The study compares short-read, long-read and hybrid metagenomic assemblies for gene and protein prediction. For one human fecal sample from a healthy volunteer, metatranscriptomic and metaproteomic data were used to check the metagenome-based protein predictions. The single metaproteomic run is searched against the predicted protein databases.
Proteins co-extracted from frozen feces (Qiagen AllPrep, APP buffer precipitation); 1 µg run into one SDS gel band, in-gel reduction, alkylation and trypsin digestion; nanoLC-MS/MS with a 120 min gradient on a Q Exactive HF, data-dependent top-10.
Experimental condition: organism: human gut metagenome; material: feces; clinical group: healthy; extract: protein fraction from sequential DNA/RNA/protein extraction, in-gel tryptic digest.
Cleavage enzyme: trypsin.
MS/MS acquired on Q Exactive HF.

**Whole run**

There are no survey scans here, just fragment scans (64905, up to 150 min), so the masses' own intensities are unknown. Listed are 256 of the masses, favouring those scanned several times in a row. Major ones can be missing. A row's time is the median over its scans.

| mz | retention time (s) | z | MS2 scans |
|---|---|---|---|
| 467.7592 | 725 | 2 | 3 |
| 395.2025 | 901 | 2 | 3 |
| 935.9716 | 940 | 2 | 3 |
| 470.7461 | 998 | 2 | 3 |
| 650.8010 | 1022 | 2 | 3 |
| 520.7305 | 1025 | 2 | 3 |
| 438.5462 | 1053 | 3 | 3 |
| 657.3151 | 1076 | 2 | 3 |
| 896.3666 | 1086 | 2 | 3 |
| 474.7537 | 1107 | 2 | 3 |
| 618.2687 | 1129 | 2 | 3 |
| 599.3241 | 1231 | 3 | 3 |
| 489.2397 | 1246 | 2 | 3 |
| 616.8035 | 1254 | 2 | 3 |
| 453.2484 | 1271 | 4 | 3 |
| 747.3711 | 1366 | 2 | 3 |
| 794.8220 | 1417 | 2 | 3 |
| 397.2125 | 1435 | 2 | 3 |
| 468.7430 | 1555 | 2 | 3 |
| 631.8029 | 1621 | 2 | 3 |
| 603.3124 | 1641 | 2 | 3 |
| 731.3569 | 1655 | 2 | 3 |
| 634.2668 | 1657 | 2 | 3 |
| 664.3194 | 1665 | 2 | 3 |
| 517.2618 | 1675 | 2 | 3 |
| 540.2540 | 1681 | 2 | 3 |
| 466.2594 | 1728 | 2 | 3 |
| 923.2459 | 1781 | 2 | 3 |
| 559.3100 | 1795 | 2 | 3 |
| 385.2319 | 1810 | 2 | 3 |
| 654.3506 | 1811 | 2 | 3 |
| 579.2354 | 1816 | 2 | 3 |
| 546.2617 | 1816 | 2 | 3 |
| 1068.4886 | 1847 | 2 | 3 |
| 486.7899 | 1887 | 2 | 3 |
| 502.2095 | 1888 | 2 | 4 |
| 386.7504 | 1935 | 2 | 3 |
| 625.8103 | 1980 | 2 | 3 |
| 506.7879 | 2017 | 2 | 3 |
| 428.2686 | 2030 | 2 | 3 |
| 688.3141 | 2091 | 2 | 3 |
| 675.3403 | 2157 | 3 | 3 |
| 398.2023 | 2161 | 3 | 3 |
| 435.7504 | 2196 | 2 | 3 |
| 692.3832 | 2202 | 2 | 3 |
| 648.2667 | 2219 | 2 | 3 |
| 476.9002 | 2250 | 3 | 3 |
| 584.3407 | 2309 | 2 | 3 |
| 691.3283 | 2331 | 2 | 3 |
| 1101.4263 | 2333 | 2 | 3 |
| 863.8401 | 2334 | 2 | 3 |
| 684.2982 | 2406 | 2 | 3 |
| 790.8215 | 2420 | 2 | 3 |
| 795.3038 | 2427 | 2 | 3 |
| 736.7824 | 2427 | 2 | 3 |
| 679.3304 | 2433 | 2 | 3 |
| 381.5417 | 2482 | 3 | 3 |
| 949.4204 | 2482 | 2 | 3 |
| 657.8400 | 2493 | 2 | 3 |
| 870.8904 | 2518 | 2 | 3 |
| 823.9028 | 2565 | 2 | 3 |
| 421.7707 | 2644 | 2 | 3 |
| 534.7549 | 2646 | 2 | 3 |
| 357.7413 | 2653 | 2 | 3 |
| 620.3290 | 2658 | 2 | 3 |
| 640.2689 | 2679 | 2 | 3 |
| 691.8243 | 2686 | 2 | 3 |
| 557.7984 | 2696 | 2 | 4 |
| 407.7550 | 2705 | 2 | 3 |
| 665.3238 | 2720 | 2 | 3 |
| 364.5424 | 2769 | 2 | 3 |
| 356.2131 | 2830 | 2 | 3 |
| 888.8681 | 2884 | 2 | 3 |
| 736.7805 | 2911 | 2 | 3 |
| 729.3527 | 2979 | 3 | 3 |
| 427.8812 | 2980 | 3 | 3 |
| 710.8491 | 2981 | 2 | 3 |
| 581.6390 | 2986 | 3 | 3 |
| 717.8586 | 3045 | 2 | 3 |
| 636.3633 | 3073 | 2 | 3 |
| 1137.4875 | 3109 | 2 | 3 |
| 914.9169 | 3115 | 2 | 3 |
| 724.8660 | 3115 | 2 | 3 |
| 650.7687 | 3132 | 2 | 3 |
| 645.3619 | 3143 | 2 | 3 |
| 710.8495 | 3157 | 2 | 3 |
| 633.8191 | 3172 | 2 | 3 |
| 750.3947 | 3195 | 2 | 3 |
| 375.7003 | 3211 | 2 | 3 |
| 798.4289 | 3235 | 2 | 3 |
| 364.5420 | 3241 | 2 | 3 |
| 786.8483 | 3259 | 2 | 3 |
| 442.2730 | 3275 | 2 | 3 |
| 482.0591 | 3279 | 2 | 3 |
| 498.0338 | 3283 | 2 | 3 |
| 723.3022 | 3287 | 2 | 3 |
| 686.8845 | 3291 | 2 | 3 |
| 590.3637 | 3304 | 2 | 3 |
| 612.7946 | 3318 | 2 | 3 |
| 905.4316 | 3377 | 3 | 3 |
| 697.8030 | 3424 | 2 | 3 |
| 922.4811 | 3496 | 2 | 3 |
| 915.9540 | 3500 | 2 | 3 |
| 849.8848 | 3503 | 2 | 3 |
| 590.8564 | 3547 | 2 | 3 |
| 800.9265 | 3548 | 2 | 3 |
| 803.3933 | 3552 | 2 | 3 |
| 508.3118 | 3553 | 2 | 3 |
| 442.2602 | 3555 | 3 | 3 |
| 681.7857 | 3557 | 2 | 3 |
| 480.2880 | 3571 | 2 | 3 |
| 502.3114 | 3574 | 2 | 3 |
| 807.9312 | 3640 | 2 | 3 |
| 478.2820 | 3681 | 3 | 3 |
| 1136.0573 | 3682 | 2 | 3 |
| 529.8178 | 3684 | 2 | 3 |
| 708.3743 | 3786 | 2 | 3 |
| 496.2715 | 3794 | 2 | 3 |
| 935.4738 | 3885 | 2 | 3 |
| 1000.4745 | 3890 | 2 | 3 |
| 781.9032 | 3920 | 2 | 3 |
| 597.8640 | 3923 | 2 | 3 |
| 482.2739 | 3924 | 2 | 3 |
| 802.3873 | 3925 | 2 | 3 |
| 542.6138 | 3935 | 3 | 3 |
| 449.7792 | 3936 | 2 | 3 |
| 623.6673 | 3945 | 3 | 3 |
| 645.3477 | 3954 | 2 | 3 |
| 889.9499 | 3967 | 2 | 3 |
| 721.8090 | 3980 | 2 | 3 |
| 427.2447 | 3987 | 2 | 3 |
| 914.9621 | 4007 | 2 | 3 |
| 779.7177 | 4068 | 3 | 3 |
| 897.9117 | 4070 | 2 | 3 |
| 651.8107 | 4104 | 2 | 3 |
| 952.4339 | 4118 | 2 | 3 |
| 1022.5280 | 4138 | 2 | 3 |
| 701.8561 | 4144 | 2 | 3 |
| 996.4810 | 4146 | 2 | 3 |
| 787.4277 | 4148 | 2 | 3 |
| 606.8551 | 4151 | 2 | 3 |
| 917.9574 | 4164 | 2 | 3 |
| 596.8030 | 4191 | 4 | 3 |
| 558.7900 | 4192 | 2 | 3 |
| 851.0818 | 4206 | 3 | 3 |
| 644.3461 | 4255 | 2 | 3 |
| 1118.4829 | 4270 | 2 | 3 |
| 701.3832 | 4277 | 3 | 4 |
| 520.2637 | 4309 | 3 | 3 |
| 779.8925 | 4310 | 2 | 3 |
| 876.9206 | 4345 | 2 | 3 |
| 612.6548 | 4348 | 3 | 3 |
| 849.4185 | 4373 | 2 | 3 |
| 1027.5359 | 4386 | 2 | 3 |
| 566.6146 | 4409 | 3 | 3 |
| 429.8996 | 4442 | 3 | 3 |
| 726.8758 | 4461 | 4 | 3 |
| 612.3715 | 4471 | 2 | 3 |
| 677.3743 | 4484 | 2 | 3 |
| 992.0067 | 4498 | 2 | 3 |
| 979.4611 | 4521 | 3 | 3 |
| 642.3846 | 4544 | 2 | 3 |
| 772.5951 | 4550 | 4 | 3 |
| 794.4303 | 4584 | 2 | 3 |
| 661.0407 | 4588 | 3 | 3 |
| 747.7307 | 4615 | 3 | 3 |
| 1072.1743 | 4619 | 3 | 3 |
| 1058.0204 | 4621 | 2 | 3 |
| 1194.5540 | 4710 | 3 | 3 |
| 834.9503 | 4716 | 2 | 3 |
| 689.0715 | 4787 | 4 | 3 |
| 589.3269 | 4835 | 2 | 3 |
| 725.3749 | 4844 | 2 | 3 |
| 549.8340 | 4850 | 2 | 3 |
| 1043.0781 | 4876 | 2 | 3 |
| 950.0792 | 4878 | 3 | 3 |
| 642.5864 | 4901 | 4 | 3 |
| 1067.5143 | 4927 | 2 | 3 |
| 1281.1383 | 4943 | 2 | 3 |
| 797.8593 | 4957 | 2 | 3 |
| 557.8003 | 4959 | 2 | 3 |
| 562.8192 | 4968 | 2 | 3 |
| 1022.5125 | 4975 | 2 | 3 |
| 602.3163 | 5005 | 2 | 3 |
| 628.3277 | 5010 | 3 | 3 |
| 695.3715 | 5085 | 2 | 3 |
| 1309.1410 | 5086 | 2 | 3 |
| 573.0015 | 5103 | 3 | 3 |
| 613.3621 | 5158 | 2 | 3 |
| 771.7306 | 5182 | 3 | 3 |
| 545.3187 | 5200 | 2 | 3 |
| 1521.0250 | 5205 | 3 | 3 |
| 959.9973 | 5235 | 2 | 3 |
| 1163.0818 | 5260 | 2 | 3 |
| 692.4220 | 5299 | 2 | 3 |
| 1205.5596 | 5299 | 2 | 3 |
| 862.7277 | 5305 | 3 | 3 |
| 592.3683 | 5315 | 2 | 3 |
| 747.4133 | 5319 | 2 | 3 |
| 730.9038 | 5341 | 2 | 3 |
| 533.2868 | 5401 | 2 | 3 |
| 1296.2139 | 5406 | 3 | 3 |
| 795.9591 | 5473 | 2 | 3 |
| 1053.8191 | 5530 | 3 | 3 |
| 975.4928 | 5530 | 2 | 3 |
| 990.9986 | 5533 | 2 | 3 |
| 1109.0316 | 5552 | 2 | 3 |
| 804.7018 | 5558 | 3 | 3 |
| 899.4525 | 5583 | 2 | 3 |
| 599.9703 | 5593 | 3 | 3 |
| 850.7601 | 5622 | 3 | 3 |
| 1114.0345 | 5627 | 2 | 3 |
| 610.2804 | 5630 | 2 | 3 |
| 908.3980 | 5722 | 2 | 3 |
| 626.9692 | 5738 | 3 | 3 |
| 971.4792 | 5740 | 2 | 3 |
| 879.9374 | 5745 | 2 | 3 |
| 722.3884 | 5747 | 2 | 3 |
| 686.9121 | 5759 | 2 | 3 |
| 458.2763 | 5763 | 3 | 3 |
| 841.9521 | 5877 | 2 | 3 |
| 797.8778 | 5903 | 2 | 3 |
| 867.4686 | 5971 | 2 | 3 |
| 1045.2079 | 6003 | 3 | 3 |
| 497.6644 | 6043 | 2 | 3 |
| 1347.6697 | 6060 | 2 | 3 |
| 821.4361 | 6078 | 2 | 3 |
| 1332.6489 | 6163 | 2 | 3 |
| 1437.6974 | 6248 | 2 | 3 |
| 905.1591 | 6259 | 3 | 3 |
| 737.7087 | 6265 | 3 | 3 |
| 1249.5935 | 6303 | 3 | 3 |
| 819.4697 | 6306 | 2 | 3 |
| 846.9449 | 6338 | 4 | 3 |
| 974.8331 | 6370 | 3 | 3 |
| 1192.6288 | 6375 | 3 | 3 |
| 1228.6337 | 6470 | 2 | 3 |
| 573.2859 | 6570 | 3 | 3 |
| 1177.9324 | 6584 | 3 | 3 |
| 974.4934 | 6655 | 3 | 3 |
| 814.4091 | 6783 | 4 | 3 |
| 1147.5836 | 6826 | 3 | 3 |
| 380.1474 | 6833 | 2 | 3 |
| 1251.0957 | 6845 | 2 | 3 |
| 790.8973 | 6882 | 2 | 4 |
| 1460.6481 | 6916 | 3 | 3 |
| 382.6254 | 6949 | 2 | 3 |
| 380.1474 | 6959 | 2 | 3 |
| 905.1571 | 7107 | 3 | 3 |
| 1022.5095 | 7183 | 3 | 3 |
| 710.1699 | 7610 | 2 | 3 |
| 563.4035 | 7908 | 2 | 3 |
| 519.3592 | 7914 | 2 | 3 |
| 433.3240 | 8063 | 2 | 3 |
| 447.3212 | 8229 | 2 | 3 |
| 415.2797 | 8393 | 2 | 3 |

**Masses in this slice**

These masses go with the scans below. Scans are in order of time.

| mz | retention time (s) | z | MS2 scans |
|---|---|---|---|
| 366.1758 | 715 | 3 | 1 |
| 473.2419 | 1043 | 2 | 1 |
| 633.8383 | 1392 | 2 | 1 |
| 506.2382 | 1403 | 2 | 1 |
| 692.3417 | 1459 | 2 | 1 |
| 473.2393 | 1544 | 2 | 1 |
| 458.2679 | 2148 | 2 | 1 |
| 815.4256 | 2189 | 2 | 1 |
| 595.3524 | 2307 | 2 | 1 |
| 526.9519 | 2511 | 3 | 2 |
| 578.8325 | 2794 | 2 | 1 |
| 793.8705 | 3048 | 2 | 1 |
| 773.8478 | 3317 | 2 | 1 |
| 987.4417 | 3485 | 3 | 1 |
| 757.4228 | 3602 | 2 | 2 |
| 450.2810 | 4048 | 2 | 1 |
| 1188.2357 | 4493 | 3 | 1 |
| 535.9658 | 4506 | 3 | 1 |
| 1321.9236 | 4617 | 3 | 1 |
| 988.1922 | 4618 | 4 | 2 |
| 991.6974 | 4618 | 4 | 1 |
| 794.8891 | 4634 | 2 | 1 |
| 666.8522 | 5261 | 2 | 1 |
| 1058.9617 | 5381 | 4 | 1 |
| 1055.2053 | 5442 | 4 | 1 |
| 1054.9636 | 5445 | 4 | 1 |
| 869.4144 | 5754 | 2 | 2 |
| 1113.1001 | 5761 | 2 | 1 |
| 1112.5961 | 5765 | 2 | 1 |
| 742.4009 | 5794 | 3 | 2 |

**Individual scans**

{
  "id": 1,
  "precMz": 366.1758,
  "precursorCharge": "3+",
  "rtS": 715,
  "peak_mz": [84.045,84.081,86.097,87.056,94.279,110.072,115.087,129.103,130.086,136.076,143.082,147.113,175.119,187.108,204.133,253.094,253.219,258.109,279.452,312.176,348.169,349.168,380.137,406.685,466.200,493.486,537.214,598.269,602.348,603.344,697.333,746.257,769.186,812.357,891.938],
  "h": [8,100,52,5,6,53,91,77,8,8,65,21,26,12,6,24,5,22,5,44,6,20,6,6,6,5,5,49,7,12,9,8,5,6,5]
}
Putative IDs: {"AAAADVGNDHR": 0.99}
Labelled peaks: 175.119 y_1, 312.176 y_2, 598.269 y_5, 697.333 y_6, 349.168 y_6++, 812.357 y_7, 406.685 y_7++, 143.082 b_2, 115.087 a_2, 253.094 int. DH, 258.109 int. AAD, 87.056 imm N, 110.072 imm H

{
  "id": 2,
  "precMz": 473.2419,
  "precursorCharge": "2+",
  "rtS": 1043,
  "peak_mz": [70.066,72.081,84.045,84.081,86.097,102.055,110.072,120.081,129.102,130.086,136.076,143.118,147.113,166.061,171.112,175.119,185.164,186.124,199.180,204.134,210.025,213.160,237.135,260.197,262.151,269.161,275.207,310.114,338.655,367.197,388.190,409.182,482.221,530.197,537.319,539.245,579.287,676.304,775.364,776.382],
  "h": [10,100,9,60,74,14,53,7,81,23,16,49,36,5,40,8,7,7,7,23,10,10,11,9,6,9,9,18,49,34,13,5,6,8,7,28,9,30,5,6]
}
Putative IDs: {"GLVHGDYGK": 0.99}
Labelled peaks: 147.113 y_1, 204.134 y_2, 367.197 y_3, 482.221 y_4, 539.245 y_5, 676.304 y_6, 338.655 y_6++, 775.364 y_7, 388.190 y_7++, 171.112 b_2, 579.287 b_6, 129.102 y_1-H2O, 130.086 y_1-NH3, 186.124 y_2-H2O, 143.118 a_2, 185.164 int. LV-CO, 213.160 int. LV, 237.135 int. VH, 310.114 int. HGD, 409.182 int. VHGD, 72.081 imm V, 84.081 imm K-NH3, 86.097 imm L/I, 110.072 imm H, 136.076 imm Y

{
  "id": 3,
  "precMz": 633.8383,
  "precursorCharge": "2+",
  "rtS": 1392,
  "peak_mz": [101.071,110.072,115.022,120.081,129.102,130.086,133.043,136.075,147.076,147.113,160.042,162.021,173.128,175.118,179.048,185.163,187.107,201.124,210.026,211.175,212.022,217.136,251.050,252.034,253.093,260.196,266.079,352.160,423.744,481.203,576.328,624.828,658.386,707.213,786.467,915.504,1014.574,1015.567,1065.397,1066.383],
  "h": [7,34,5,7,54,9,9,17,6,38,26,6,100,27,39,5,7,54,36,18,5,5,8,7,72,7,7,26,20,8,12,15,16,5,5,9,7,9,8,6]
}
Putative IDs: {"DHVEKPSDVLK": 0.99}
Labelled peaks: 147.113 y_1, 260.196 y_2, 786.467 y_7, 915.504 y_8, 1014.574 y_9, 576.328 y_10++, 253.093 b_2, 352.160 b_3, 481.203 b_4, 129.102 y_1-H2O, 130.086 y_1-NH3, 624.828 p-H2O++, 110.072 imm H

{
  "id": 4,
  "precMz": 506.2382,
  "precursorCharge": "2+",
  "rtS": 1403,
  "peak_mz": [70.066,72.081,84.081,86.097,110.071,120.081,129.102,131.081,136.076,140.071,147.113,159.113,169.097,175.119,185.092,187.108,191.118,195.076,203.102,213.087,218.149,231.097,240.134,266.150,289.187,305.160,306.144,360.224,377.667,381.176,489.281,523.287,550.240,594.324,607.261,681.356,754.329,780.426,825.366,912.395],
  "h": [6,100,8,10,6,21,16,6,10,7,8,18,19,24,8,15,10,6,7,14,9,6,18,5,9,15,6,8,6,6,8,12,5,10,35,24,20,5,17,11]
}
Putative IDs: {"VSAFGC[Carbamidomethyl]NTR": 0.99}
Labelled peaks: 175.119 y_1, 550.240 y_4, 607.261 y_5, 754.329 y_6, 377.667 y_6++, 825.366 y_7, 912.395 y_8, 187.108 b_2, 169.097 b_2-H2O, 240.134 b_3-H2O, 159.113 a_2, 306.144 int. SAF, 72.081 imm V, 120.081 imm F

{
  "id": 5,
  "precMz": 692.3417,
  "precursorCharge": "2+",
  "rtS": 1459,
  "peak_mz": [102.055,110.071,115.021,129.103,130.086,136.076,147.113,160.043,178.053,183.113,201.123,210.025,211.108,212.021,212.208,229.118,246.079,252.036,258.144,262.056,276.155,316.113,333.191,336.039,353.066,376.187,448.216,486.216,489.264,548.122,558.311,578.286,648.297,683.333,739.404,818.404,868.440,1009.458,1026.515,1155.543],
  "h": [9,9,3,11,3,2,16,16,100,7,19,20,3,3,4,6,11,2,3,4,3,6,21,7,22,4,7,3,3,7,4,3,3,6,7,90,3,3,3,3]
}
Putative IDs: {"EVESAEHLAAAEK": 0.99}
Labelled peaks: 147.113 y_1, 276.155 y_2, 489.264 y_5, 739.404 y_7, 868.440 y_8, 1026.515 y_10, 1155.543 y_11, 578.286 y_11++, 229.118 b_2, 448.216 b_8++, 129.103 y_1-H2O, 130.086 y_1-NH3, 258.144 y_2-H2O, 211.108 b_2-H2O, 102.055 a_1, 201.123 a_2, 683.333 p-H2O++, 110.071 imm H

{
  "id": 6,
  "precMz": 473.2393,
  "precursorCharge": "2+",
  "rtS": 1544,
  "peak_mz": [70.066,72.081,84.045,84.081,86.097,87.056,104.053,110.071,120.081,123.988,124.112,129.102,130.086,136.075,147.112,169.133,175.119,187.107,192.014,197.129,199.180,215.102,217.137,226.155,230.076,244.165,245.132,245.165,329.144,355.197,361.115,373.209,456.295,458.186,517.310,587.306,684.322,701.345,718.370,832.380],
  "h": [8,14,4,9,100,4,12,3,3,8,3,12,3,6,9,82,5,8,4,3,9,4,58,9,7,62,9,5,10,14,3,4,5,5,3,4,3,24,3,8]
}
Putative IDs: {"LMNDVEPK": 0.99}
Labelled peaks: 147.112 y_1, 244.165 y_2, 373.209 y_3, 587.306 y_5, 701.345 y_6, 832.380 y_7, 245.132 b_2, 129.102 y_1-H2O, 130.086 y_1-NH3, 226.155 y_2-H2O, 355.197 y_3-H2O, 684.322 y_6-NH3, 217.137 a_2, 187.107 int. DV-CO, 215.102 int. DV, 230.076 int. ND, 329.144 int. NDV, 361.115 int. MND, 458.186 int. NDVE, 70.066 imm P, 72.081 imm V, 84.045 imm E-H2O, 84.081 imm K-NH3, 86.097 imm L/I, 87.056 imm N, 104.053 imm M

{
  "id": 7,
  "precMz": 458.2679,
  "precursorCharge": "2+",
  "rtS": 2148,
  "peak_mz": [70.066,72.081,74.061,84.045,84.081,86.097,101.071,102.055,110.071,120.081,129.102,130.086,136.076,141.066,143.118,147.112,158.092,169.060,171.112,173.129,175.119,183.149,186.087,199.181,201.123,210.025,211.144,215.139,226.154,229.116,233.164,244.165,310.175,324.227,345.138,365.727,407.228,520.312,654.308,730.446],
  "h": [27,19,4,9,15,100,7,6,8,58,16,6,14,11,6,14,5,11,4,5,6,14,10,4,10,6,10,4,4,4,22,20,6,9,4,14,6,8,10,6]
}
Putative IDs: {"ANPILYPK": 0.99}
Labelled peaks: 147.112 y_1, 244.165 y_2, 407.228 y_3, 520.312 y_4, 730.446 y_6, 365.727 y_6++, 186.087 b_2, 129.102 y_1-H2O, 130.086 y_1-NH3, 226.154 y_2-H2O, 169.060 b_2-NH3, 158.092 a_2, 183.149 int. PI-CO, 211.144 int. PI, 324.227 int. PIL, 70.066 imm P, 84.081 imm K-NH3, 86.097 imm L/I, 136.076 imm Y

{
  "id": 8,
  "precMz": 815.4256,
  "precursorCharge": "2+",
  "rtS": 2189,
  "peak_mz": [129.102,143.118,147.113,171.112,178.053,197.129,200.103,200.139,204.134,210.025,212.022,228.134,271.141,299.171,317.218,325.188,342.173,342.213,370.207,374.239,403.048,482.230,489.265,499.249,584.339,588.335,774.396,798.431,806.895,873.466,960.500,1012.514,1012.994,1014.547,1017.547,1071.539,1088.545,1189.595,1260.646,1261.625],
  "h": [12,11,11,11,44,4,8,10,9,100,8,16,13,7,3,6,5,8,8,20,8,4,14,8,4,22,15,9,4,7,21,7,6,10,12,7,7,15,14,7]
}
Putative IDs: {"AVAGAATQSVADQEAIK": 0.98}
Labelled peaks: 147.113 y_1, 588.335 y_5, 774.396 y_7, 873.466 y_8, 960.500 y_9, 1088.545 y_10, 1189.595 y_11, 1260.646 y_12, 171.112 b_2, 299.171 b_4, 370.207 b_5, 129.102 y_1-H2O, 1071.539 y_10-NH3, 143.118 a_2, 342.213 a_5, 200.103 int. AGA, 228.134 int. VAG, 271.141 int. AGAA

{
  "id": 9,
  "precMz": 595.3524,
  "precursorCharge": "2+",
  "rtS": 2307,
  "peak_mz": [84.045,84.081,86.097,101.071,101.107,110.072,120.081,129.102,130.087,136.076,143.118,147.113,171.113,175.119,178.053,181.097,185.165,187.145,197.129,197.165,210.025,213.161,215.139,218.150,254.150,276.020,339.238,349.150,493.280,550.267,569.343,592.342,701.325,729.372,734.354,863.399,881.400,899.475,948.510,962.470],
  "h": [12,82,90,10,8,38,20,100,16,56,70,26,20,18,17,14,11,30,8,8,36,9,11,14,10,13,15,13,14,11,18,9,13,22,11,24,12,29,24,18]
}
Putative IDs: {"KIENIVFQAK": 0.99}
Labelled peaks: 147.113 y_1, 218.150 y_2, 493.280 y_4, 592.342 y_5, 948.510 y_8, 129.102 y_1-H2O, 130.087 y_1-NH3, 101.107 a_1, 84.045 imm E-H2O, 84.081 imm K-NH3, 86.097 imm L/I, 101.071 imm Q, 120.081 imm F

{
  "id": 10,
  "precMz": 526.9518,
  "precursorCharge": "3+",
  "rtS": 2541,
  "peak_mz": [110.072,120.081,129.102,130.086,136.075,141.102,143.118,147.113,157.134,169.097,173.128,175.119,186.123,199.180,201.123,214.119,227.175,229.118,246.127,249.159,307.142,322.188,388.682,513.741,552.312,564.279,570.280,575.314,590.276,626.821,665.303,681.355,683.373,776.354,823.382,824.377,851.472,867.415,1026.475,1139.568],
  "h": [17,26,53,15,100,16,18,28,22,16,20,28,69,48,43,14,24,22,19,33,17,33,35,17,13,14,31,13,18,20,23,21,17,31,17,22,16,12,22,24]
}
Putative IDs: {"NVLILSEKEENYK": 0.90}
Labelled peaks: 147.113 y_1, 1026.475 y_8, 513.741 y_8++, 1139.568 y_9, 570.280 y_9++, 626.821 y_10++, 683.373 y_11++, 214.119 b_2, 129.102 y_1-H2O, 130.086 y_1-NH3, 186.123 a_2, 136.075 imm Y

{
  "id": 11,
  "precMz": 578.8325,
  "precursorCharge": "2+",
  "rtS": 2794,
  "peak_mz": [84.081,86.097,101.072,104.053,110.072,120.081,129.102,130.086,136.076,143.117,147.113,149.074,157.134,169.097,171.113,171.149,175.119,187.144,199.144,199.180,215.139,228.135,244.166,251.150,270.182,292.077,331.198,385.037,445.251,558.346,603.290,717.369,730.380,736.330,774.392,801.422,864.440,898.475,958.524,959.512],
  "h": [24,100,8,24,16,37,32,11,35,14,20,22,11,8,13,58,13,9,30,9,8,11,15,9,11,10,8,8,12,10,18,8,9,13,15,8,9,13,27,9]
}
Putative IDs: {"VVAINDLTSPK": 0.99}
Labelled peaks: 147.113 y_1, 244.166 y_2, 331.198 y_3, 958.524 y_9, 199.144 b_2, 270.182 b_3, 129.102 y_1-H2O, 130.086 y_1-NH3, 171.149 a_2, 143.117 int. VA-CO, 171.113 int. VA, 187.144 int. LT-CO, 215.139 int. LT, 228.135 int. IN, 84.081 imm K-NH3, 86.097 imm L/I

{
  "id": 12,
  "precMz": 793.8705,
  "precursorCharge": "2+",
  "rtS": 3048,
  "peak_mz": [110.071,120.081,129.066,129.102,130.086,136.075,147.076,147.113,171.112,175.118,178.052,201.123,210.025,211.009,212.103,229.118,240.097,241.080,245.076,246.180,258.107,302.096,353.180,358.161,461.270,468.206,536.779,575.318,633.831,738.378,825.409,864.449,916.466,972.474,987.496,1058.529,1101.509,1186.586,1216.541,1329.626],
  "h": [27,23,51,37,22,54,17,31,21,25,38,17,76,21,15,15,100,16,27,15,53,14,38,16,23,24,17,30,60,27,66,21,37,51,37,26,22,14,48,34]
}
Putative IDs: {"EQLDEFSYNSQVK": 0.99}
Labelled peaks: 147.113 y_1, 246.180 y_2, 461.270 y_4, 575.318 y_5, 738.378 y_6, 825.409 y_7, 972.474 y_8, 1101.509 y_9, 1216.541 y_10, 1329.626 y_11, 258.107 b_2, 129.102 y_1-H2O, 130.086 y_1-NH3, 240.097 b_2-H2O, 241.080 b_2-NH3, 353.180 b_3-H2O, 468.206 b_4-H2O, 201.123 int. LD-CO, 229.118 int. LD, 245.076 int. DE, 358.161 int. LDE, 120.081 imm F, 136.075 imm Y

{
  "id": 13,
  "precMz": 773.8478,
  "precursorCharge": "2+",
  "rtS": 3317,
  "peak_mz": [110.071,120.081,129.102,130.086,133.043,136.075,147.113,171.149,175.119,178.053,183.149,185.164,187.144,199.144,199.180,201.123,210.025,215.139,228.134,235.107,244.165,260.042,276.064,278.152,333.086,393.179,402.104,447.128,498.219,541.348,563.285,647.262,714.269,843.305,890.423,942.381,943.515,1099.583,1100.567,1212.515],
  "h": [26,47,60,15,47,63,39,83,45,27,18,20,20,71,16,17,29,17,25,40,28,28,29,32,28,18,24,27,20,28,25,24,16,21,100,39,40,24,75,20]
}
Putative IDs: {"C[Carbamidomethyl]DGNPLPSFEGEPK": 0.90}
Labelled peaks: 147.113 y_1, 244.165 y_2, 890.423 y_8, 1100.567 y_10, 276.064 b_2, 333.086 b_3, 447.128 b_4, 129.102 y_1-H2O, 130.086 y_1-NH3, 133.043 a_1, 647.262 int. PSFEGE, 120.081 imm F

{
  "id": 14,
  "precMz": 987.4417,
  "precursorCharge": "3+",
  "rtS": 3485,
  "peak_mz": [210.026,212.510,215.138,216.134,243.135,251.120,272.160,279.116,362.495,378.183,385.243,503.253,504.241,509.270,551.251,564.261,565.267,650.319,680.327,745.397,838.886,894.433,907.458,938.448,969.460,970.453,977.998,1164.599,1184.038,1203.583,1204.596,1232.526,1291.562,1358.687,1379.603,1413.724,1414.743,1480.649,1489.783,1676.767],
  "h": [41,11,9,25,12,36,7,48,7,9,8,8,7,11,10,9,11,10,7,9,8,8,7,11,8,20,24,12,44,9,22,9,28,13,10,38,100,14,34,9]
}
Putative IDs: {"MFVNTPNALEGNNTDKC[Carbamidomethyl]DTAAADFQSK isolated at M+1": 0.50, "MFVN[Deamidated]TPNALEGNNTDKC[Carbamidomethyl]DTAAADFQSK": 0.10, "another sequence or form": 0.40}
The extra dalton could be deamidation or an isotope peak.
Labelled peaks under the best match: 509.270 y_4, 938.448 y_9, 1184.038 y_22++, 1291.562 y_24++, 279.116 b_2, 378.183 b_3, 216.134 y_2-H2O, 251.120 a_2

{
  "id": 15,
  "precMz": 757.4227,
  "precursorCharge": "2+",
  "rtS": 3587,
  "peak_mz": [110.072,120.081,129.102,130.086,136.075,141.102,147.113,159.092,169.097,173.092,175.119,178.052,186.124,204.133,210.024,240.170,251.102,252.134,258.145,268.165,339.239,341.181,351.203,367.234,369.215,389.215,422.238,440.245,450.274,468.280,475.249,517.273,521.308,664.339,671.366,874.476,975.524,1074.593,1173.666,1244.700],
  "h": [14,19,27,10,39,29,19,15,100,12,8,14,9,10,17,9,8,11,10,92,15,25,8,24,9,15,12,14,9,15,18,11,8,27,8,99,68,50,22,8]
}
Putative IDs: {"ATPAVVTPIFQNAGK": 0.99}
Labelled peaks: 147.113 y_1, 204.133 y_2, 389.215 y_4, 517.273 y_5, 664.339 y_6, 874.476 y_8, 975.524 y_9, 1074.593 y_10, 1173.666 y_11, 1244.700 y_12, 173.092 b_2, 341.181 b_4, 440.245 b_5, 129.102 y_1-H2O, 130.086 y_1-NH3, 186.124 y_2-H2O, 258.145 y_3-NH3, 252.134 b_3-H2O, 422.238 b_5-H2O, 521.308 b_6-H2O, 141.102 int. PA-CO, 169.097 int. PA, 268.165 int. PAV, 367.234 int. PAVV, 369.215 int. TPAV, 468.280 int. PAVVT, 120.081 imm F

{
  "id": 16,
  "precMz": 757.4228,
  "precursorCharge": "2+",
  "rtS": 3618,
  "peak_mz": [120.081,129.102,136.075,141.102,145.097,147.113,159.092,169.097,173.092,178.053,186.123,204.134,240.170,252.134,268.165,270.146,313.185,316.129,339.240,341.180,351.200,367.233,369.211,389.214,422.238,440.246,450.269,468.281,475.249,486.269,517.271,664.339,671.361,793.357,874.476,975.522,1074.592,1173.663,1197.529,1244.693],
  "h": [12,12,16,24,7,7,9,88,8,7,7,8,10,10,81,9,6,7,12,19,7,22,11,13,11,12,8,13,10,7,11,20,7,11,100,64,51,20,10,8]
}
The same precursor as scan 15. Shared peaks include that scan's y_4, y_5, y_6, y_8, y_9, y_10, y_11 and y_12.
Putative IDs: {"ATPAVVTPIFQNAGK": 0.99}
Labelled peaks: 147.113 y_1, 204.134 y_2, 389.214 y_4, 517.271 y_5, 664.339 y_6, 874.476 y_8, 975.522 y_9, 1074.592 y_10, 1173.663 y_11, 1244.693 y_12, 173.092 b_2, 270.146 b_3, 341.180 b_4, 440.246 b_5, 129.102 y_1-H2O, 186.123 y_2-H2O, 252.134 b_3-H2O, 422.238 b_5-H2O, 145.097 a_2, 313.185 a_4, 141.102 int. PA-CO, 169.097 int. PA, 268.165 int. PAV, 367.233 int. PAVV, 369.211 int. TPAV, 468.281 int. PAVVT, 486.269 int. PIFQ, 120.081 imm F

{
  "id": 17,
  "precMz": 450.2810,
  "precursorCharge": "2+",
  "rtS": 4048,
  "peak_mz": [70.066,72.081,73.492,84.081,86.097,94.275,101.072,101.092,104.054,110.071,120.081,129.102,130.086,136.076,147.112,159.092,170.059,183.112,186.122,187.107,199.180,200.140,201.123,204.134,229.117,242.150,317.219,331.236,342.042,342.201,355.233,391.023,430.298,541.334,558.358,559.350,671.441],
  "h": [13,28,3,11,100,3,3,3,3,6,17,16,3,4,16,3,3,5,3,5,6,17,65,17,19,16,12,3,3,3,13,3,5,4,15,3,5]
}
Putative IDs: {"DLIQIIGK": 0.98}
Labelled peaks: 147.112 y_1, 204.134 y_2, 317.219 y_3, 430.298 y_4, 558.358 y_5, 671.441 y_6, 229.117 b_2, 342.201 b_3, 129.102 y_1-H2O, 130.086 y_1-NH3, 186.122 y_2-H2O, 187.107 y_2-NH3, 541.334 y_5-NH3, 201.123 a_2, 242.150 int. IQ, 355.233 int. LIQ, 84.081 imm K-NH3, 86.097 imm L/I, 101.072 imm Q

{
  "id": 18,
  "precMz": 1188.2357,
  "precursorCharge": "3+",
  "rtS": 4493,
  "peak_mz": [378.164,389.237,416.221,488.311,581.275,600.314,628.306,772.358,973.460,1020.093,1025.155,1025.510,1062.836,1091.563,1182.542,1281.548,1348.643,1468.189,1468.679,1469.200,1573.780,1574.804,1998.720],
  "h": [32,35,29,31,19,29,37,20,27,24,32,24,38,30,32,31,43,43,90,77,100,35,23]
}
Putative IDs: {"VYDLHGSC[Carbamidomethyl]SYVLAQVC[Carbamidomethyl]HPKPGDEDFSIVLEK": 0.90}
Labelled peaks: 389.237 y_3, 488.311 y_4, 1348.643 y_12, 1468.189 y_26++, 378.164 b_3, 628.306 b_5, 772.358 b_7, 1281.548 b_11, 600.314 a_5, 1182.542 p-NH3+++, 1468.679 y_26++ 13C

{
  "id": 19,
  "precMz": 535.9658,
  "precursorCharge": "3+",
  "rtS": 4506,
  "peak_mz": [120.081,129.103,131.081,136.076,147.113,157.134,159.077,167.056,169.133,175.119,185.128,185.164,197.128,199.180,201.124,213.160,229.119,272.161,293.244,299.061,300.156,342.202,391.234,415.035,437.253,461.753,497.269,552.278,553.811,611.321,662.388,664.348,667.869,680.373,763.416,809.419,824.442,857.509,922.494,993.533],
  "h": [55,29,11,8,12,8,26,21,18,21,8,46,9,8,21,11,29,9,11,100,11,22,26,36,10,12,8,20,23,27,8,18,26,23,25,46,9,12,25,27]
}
Putative IDs: {"TGLLDLALEKDYVR": 0.99}
Labelled peaks: 175.119 y_1, 437.253 y_3, 552.278 y_4, 680.373 y_5, 809.419 y_6, 922.494 y_7, 461.753 y_7++, 993.533 y_8, 497.269 y_8++, 553.811 y_9++, 611.321 y_10++, 667.869 y_11++, 159.077 b_2, 272.161 b_3, 131.081 a_2, 300.156 int. DLA, 342.202 int. LLD, 136.076 imm Y

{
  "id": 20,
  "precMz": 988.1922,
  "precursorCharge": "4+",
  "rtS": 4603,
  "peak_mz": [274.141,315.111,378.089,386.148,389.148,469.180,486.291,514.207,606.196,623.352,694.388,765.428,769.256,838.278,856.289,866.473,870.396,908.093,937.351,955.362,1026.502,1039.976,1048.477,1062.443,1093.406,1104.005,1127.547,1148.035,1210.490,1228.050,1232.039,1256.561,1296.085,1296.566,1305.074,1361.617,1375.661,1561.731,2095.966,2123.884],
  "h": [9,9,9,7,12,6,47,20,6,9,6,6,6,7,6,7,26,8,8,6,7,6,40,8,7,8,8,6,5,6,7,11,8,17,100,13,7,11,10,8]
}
Putative IDs: {"DLC[Carbamidomethyl]GC[Carbamidomethyl]YSVSSVLPGC[Carbamidomethyl]AQPWNHGETFTC[Carbamidomethyl]TAAHPELK": 0.99}
Labelled peaks: 486.291 y_4, 623.352 y_5, 694.388 y_6, 765.428 y_7, 866.473 y_8, 1026.502 y_9, 1127.547 y_10, 1375.661 y_12, 1561.731 y_14, 2095.966 y_18, 1048.477 y_18++, 1148.035 y_20++, 1228.050 y_21++, 1256.561 y_22++, 1305.074 y_23++, 870.396 y_23+++, 1361.617 y_24++, 908.093 y_24+++, 389.148 b_3, 606.196 b_5, 769.256 b_6, 856.289 b_7, 955.362 b_8, 1039.976 y_18-NH3++, 1104.005 y_19-NH3++, 1296.085 y_23-H2O++, 1296.566 y_23-NH3++, 838.278 b_7-H2O, 937.351 b_8-H2O, 1210.490 b_11-H2O, 274.141 int. SVS, 315.111 int. PGC[Carbamidomethyl], 378.089 int. C[Carbamidomethyl]GC[Carbamidomethyl], 386.148 int. PGC[Carbamidomethyl]A, 514.207 int. PGC[Carbamidomethyl]AQ

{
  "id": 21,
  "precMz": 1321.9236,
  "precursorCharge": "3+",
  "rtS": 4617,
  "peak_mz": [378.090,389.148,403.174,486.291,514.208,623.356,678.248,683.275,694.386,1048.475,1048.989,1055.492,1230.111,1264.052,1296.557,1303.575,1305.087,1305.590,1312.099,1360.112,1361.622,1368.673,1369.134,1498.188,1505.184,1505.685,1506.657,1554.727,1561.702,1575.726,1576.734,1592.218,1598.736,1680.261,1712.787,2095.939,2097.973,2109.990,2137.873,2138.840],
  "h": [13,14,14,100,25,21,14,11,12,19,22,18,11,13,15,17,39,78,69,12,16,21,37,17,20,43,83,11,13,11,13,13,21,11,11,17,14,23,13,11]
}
Putative IDs: {"DLC[Carbamidomethyl]GC[Carbamidomethyl]YSVSSVLPGC[Carbamidomethyl]AQPWNHGETFTC[Propionamide]TAAHPELK": 0.35, "another sequence or form": 0.65}
Labelled peaks: 486.291 y_4, 623.356 y_5, 694.386 y_6, 1575.726 y_14, 1712.787 y_15, 2109.990 y_18, 1055.492 y_18++, 1312.099 y_23++, 1505.184 y_27++, 1554.727 y_28++, 389.148 b_3, 2137.873 b_19, 1303.575 y_23-NH3++, 1360.112 y_24-NH3++, 378.090 int. C[Carbamidomethyl]GC[Carbamidomethyl], 514.208 int. PGC[Carbamidomethyl]AQ, 1505.685 y_27++ 13C, 1576.734 y_14 13C

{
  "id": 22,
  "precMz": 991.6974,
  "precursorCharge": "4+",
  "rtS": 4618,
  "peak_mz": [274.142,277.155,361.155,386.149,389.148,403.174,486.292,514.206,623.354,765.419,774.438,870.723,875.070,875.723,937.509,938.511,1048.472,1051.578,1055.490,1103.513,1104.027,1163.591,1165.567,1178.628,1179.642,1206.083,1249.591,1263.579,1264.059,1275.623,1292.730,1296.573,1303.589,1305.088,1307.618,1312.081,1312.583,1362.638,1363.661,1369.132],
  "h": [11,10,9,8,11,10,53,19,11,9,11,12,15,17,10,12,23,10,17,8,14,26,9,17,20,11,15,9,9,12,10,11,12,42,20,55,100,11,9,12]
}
Putative IDs: {"DLC[Carbamidomethyl]GC[Carbamidomethyl]YSVSSVLPGC[Carbamidomethyl]AQPWNHGE[Methyl]TFTC[Carbamidomethyl]TAAHPELK": 0.30, "another sequence or form": 0.70}
Labelled peaks: 486.292 y_4, 623.354 y_5, 765.419 y_7, 1055.490 y_18++, 1263.579 y_22++, 1312.081 y_23++, 875.070 y_23+++, 389.148 b_3, 1303.589 y_23-NH3++, 361.155 a_3, 386.149 int. PGC[Carbamidomethyl]A, 514.206 int. PGC[Carbamidomethyl]AQ, 1312.583 y_23++ 13C

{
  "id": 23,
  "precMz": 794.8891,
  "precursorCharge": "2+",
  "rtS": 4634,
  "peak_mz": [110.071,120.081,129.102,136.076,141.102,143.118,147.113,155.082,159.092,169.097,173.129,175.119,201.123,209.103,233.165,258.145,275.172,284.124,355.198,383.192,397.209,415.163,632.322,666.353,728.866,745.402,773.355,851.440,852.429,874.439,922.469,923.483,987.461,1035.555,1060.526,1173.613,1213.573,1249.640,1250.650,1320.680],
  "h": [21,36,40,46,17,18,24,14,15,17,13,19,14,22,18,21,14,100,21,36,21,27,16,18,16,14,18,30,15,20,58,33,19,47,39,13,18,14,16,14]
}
Putative IDs: {"MPGEIWEIDEIQK isolated at M+1": 0.99}
Labelled peaks: 147.113 y_1, 275.172 y_2, 632.322 y_5, 745.402 y_6, 874.439 y_7, 1060.526 y_8, 1173.613 y_9, 728.866 y_12++, 415.163 b_4, 129.102 y_1-H2O, 258.145 y_2-NH3, 284.124 int. PGE, 397.209 int. PGEI, 159.092 imm W

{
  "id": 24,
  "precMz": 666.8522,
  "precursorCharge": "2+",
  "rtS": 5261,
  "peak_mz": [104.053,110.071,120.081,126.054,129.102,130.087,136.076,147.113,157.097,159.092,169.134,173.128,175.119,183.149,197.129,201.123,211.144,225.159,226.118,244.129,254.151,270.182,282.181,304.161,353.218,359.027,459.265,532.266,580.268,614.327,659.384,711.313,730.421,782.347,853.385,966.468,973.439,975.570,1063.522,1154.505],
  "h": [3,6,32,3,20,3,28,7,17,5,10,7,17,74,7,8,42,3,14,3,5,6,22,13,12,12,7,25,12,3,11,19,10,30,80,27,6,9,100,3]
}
Putative IDs: {"GVIPLAAMFEER": 0.99}
Labelled peaks: 175.119 y_1, 304.161 y_2, 580.268 y_4, 711.313 y_5, 782.347 y_6, 853.385 y_7, 966.468 y_8, 1063.522 y_9, 532.266 y_9++, 157.097 b_2, 270.182 b_3, 129.102 a_2, 183.149 int. IP-CO, 211.144 int. IP, 282.181 int. PLA, 353.218 int. PLAA, 104.053 imm M, 120.081 imm F

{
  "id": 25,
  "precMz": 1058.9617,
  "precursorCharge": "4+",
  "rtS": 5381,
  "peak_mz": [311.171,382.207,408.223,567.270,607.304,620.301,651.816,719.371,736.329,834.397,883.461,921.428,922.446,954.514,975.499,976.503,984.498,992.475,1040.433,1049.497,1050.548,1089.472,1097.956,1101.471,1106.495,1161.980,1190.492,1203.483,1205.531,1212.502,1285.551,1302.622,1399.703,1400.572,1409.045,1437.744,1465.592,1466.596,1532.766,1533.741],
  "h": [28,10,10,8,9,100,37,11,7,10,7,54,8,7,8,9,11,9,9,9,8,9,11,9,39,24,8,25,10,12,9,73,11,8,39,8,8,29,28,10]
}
Putative IDs: {"KDVTYSYEDGDLYHFMDNETYDDIPVNASDVPDNFK isolated at M+1": 0.90}
Labelled peaks: 408.223 y_3, 620.301 y_5, 719.371 y_6, 834.397 y_7, 921.428 y_8, 992.475 y_9, 1106.495 y_10, 1302.622 y_12, 651.816 y_12++, 607.304 b_5, 1101.471 b_9, 1040.433 b_17++, 1161.980 b_19++, 1212.502 b_20++, 1409.045 b_23++, 1465.592 b_24++, 1089.472 y_10-NH3, 1203.483 b_20-H2O++, 311.171 int. PVN, 382.207 int. PVNA

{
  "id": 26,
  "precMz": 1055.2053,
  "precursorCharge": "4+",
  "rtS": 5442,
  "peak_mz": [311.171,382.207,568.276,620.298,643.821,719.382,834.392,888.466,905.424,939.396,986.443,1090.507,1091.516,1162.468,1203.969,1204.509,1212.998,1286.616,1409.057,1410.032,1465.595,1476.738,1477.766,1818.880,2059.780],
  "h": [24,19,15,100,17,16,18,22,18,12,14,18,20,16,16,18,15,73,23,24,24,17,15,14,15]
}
Putative IDs: {"KDVTYSYEDGDLYHFMDNETYDDIPVNAADVPDNFK isolated at M+2": 0.45, "KDVTYSYEDGDLYHFMDN[Deamidated]ETYDDIPVNAADVPDNFK isolated at M+1": 0.15, "another sequence or form": 0.40}
The extra dalton could be deamidation or an isotope peak.
Labelled peaks under the best match: 620.298 y_5, 719.382 y_6, 834.392 y_7, 905.424 y_8, 1090.507 y_10, 1286.616 y_12, 643.821 y_12++, 986.443 b_8, 1409.057 b_23++, 1465.595 b_24++, 1203.969 b_20-NH3++, 311.171 int. PVN, 382.207 int. PVNA, 1091.516 y_10 13C

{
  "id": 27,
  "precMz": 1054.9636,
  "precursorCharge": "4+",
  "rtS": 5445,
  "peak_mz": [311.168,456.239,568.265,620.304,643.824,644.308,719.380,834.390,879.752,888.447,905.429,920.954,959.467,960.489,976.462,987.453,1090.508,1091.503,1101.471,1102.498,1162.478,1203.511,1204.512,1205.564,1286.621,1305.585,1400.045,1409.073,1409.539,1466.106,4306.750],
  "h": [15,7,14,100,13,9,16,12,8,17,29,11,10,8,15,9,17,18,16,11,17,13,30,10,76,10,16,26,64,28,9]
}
Putative IDs: {"KDVTYSYEDGDLYHFMDN[Deamidated]ETYDDIPVNAADVPDNFK": 0.70, "KDVTYSYEDGDLYHFMDNETYDDIPVNAADVPDNFK isolated at M+1": 0.20}
The extra dalton could be deamidation or an isotope peak.
Labelled peaks under the best match: 620.304 y_5, 719.380 y_6, 834.390 y_7, 905.429 y_8, 976.462 y_9, 1090.508 y_10, 1286.621 y_12, 643.824 y_12++, 1101.471 b_9, 1162.478 b_19++, 1409.539 b_23++, 1466.106 b_24++, 311.168 int. PVN, 1091.503 y_10 13C

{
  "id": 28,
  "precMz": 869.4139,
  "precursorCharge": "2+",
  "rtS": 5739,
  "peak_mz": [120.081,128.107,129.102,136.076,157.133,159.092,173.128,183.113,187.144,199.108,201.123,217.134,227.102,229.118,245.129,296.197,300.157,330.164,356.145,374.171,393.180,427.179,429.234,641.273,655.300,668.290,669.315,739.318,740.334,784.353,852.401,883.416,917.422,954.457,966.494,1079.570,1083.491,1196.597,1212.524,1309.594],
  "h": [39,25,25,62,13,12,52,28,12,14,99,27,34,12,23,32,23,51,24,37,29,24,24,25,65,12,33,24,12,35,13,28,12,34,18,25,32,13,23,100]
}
Putative IDs: {"VTLDPEES[Formyl]VAYIMDK": 0.85, "another sequence or form": 0.15}
Labelled peaks: 393.180 y_3, 669.315 y_5, 954.457 y_8, 1083.491 y_9, 1212.524 y_10, 1309.594 y_11, 655.300 y_11++, 201.123 b_2, 429.234 b_4, 129.102 y_1-H2O, 183.113 b_2-H2O, 296.197 b_3-H2O, 173.128 a_2, 199.108 int. PE-CO, 227.102 int. PE, 229.118 int. LD, 245.129 int. IM, 330.164 int. TLD, 356.145 int. PEE, 641.273 int. PEES[Formyl]VA, 136.076 imm Y

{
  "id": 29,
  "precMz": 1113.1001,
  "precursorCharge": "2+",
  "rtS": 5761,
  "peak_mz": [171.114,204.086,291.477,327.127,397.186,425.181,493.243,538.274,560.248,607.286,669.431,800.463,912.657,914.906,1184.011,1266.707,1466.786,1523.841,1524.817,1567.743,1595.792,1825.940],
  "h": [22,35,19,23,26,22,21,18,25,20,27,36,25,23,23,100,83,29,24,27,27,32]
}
Putative IDs: {"YGGFYLGSIGGPAAILAQNNIK isolated at M+1": 0.60, "another sequence or form": 0.40}
Labelled peaks: 800.463 y_7, 1266.707 y_13, 1523.841 y_16, 425.181 b_4, 397.186 a_4

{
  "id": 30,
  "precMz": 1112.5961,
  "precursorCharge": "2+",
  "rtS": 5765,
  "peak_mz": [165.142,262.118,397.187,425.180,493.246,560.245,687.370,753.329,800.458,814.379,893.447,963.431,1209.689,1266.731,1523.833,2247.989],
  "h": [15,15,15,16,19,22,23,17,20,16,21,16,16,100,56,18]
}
Putative IDs: {"YGGFYLGSIGGPAAILAQNNIK": 0.90}
Labelled peaks: 687.370 y_6, 800.458 y_7, 1209.689 y_12, 1266.731 y_13, 1523.833 y_16, 425.180 b_4, 397.187 a_4, 262.118 int. GGF

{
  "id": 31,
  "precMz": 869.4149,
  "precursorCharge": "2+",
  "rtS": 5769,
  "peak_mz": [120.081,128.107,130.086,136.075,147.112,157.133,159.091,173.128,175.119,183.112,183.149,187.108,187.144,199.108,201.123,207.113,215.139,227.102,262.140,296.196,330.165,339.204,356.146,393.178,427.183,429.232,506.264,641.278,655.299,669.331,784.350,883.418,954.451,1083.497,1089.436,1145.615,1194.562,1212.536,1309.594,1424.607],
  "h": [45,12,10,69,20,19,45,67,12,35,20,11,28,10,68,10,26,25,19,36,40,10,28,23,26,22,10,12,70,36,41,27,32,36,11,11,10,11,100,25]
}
The same precursor as scan 28. Recurring here: that scan's b_4, y_3, y_5, y_8, y_9, y_10, y_11 and y_11++.
Putative IDs: {"VTLDPEES[Formyl]VAYIMDK": 0.85, "another sequence or form": 0.15}
Labelled peaks: 147.112 y_1, 262.140 y_2, 393.178 y_3, 506.264 y_4, 669.331 y_5, 954.451 y_8, 1083.497 y_9, 1212.536 y_10, 1309.594 y_11, 655.299 y_11++, 1424.607 y_12, 201.123 b_2, 429.232 b_4, 130.086 y_1-NH3, 183.112 b_2-H2O, 296.196 b_3-H2O, 173.128 a_2, 187.144 int. TL-CO, 199.108 int. PE-CO, 215.139 int. TL, 227.102 int. PE, 330.165 int. TLD, 356.146 int. PEE, 641.278 int. PEES[Formyl]VA, 136.075 imm Y

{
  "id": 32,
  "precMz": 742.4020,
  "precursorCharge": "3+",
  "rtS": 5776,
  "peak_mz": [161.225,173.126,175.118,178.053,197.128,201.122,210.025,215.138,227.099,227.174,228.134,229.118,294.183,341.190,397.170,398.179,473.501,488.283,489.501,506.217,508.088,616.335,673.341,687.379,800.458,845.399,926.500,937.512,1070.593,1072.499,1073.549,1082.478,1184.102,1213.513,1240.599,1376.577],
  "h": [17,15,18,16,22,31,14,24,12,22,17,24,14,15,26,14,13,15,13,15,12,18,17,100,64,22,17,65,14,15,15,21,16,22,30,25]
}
Putative IDs: {"YGGFYLGSIGGPAAILAQNNIK isolated at M+1": 0.90}
Labelled peaks: 488.283 y_4, 616.335 y_5, 687.379 y_6, 800.458 y_7, 845.399 b_8, 1072.499 b_11, 1240.599 b_13, 228.134 int. IGG

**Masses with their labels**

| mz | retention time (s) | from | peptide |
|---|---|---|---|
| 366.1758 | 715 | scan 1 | AAAADVGNDHR |
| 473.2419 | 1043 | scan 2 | GLVHGDYGK |
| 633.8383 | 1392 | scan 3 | DHVEKPSDVLK |
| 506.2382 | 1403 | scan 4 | VSAFGC[Carbamidomethyl]NTR |
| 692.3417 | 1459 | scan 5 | EVESAEHLAAAEK |
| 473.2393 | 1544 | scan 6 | LMNDVEPK |
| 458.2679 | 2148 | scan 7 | ANPILYPK |
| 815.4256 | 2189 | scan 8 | AVAGAATQSVADQEAIK |
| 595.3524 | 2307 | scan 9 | KIENIVFQAK |
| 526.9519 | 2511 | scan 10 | NVLILSEKEENYK |
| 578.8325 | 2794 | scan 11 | VVAINDLTSPK |
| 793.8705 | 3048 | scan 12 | EQLDEFSYNSQVK |
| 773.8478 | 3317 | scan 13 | C[Carbamidomethyl]DGNPLPSFEGEPK |
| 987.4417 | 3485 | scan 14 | MFVNTPNALEGNNTDKC[Carbamidomethyl]DTAAADFQSK isolated at M+1 (only a guess) |
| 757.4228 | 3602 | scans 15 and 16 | ATPAVVTPIFQNAGK |
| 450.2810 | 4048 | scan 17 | DLIQIIGK |
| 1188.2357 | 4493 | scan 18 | VYDLHGSC[Carbamidomethyl]SYVLAQVC[Carbamidomethyl]HPKPGDEDFSIVLEK |
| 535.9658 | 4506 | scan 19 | TGLLDLALEKDYVR |
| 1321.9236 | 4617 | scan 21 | DLC[Carbamidomethyl]GC[Carbamidomethyl]YSVSSVLPGC[Carbamidomethyl]AQPWNHGETFTC[Propionamide]TAAHPELK (only a guess) |
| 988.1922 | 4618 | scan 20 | DLC[Carbamidomethyl]GC[Carbamidomethyl]YSVSSVLPGC[Carbamidomethyl]AQPWNHGETFTC[Carbamidomethyl]TAAHPELK |
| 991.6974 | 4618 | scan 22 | DLC[Carbamidomethyl]GC[Carbamidomethyl]YSVSSVLPGC[Carbamidomethyl]AQPWNHGE[Methyl]TFTC[Carbamidomethyl]TAAHPELK (only a guess) |
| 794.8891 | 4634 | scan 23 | MPGEIWEIDEIQK isolated at M+1 |
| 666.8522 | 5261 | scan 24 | GVIPLAAMFEER |
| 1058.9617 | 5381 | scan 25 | KDVTYSYEDGDLYHFMDNETYDDIPVNASDVPDNFK isolated at M+1 |
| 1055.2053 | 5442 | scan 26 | KDVTYSYEDGDLYHFMDNETYDDIPVNAADVPDNFK isolated at M+2 (only a guess) |
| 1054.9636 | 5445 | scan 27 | KDVTYSYEDGDLYHFMDN[Deamidated]ETYDDIPVNAADVPDNFK (uncertain) |
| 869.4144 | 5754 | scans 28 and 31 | VTLDPEES[Formyl]VAYIMDK |
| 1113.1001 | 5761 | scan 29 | YGGFYLGSIGGPAAILAQNNIK isolated at M+1 (uncertain) |
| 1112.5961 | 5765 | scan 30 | YGGFYLGSIGGPAAILAQNNIK |
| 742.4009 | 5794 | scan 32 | YGGFYLGSIGGPAAILAQNNIK isolated at M+1 |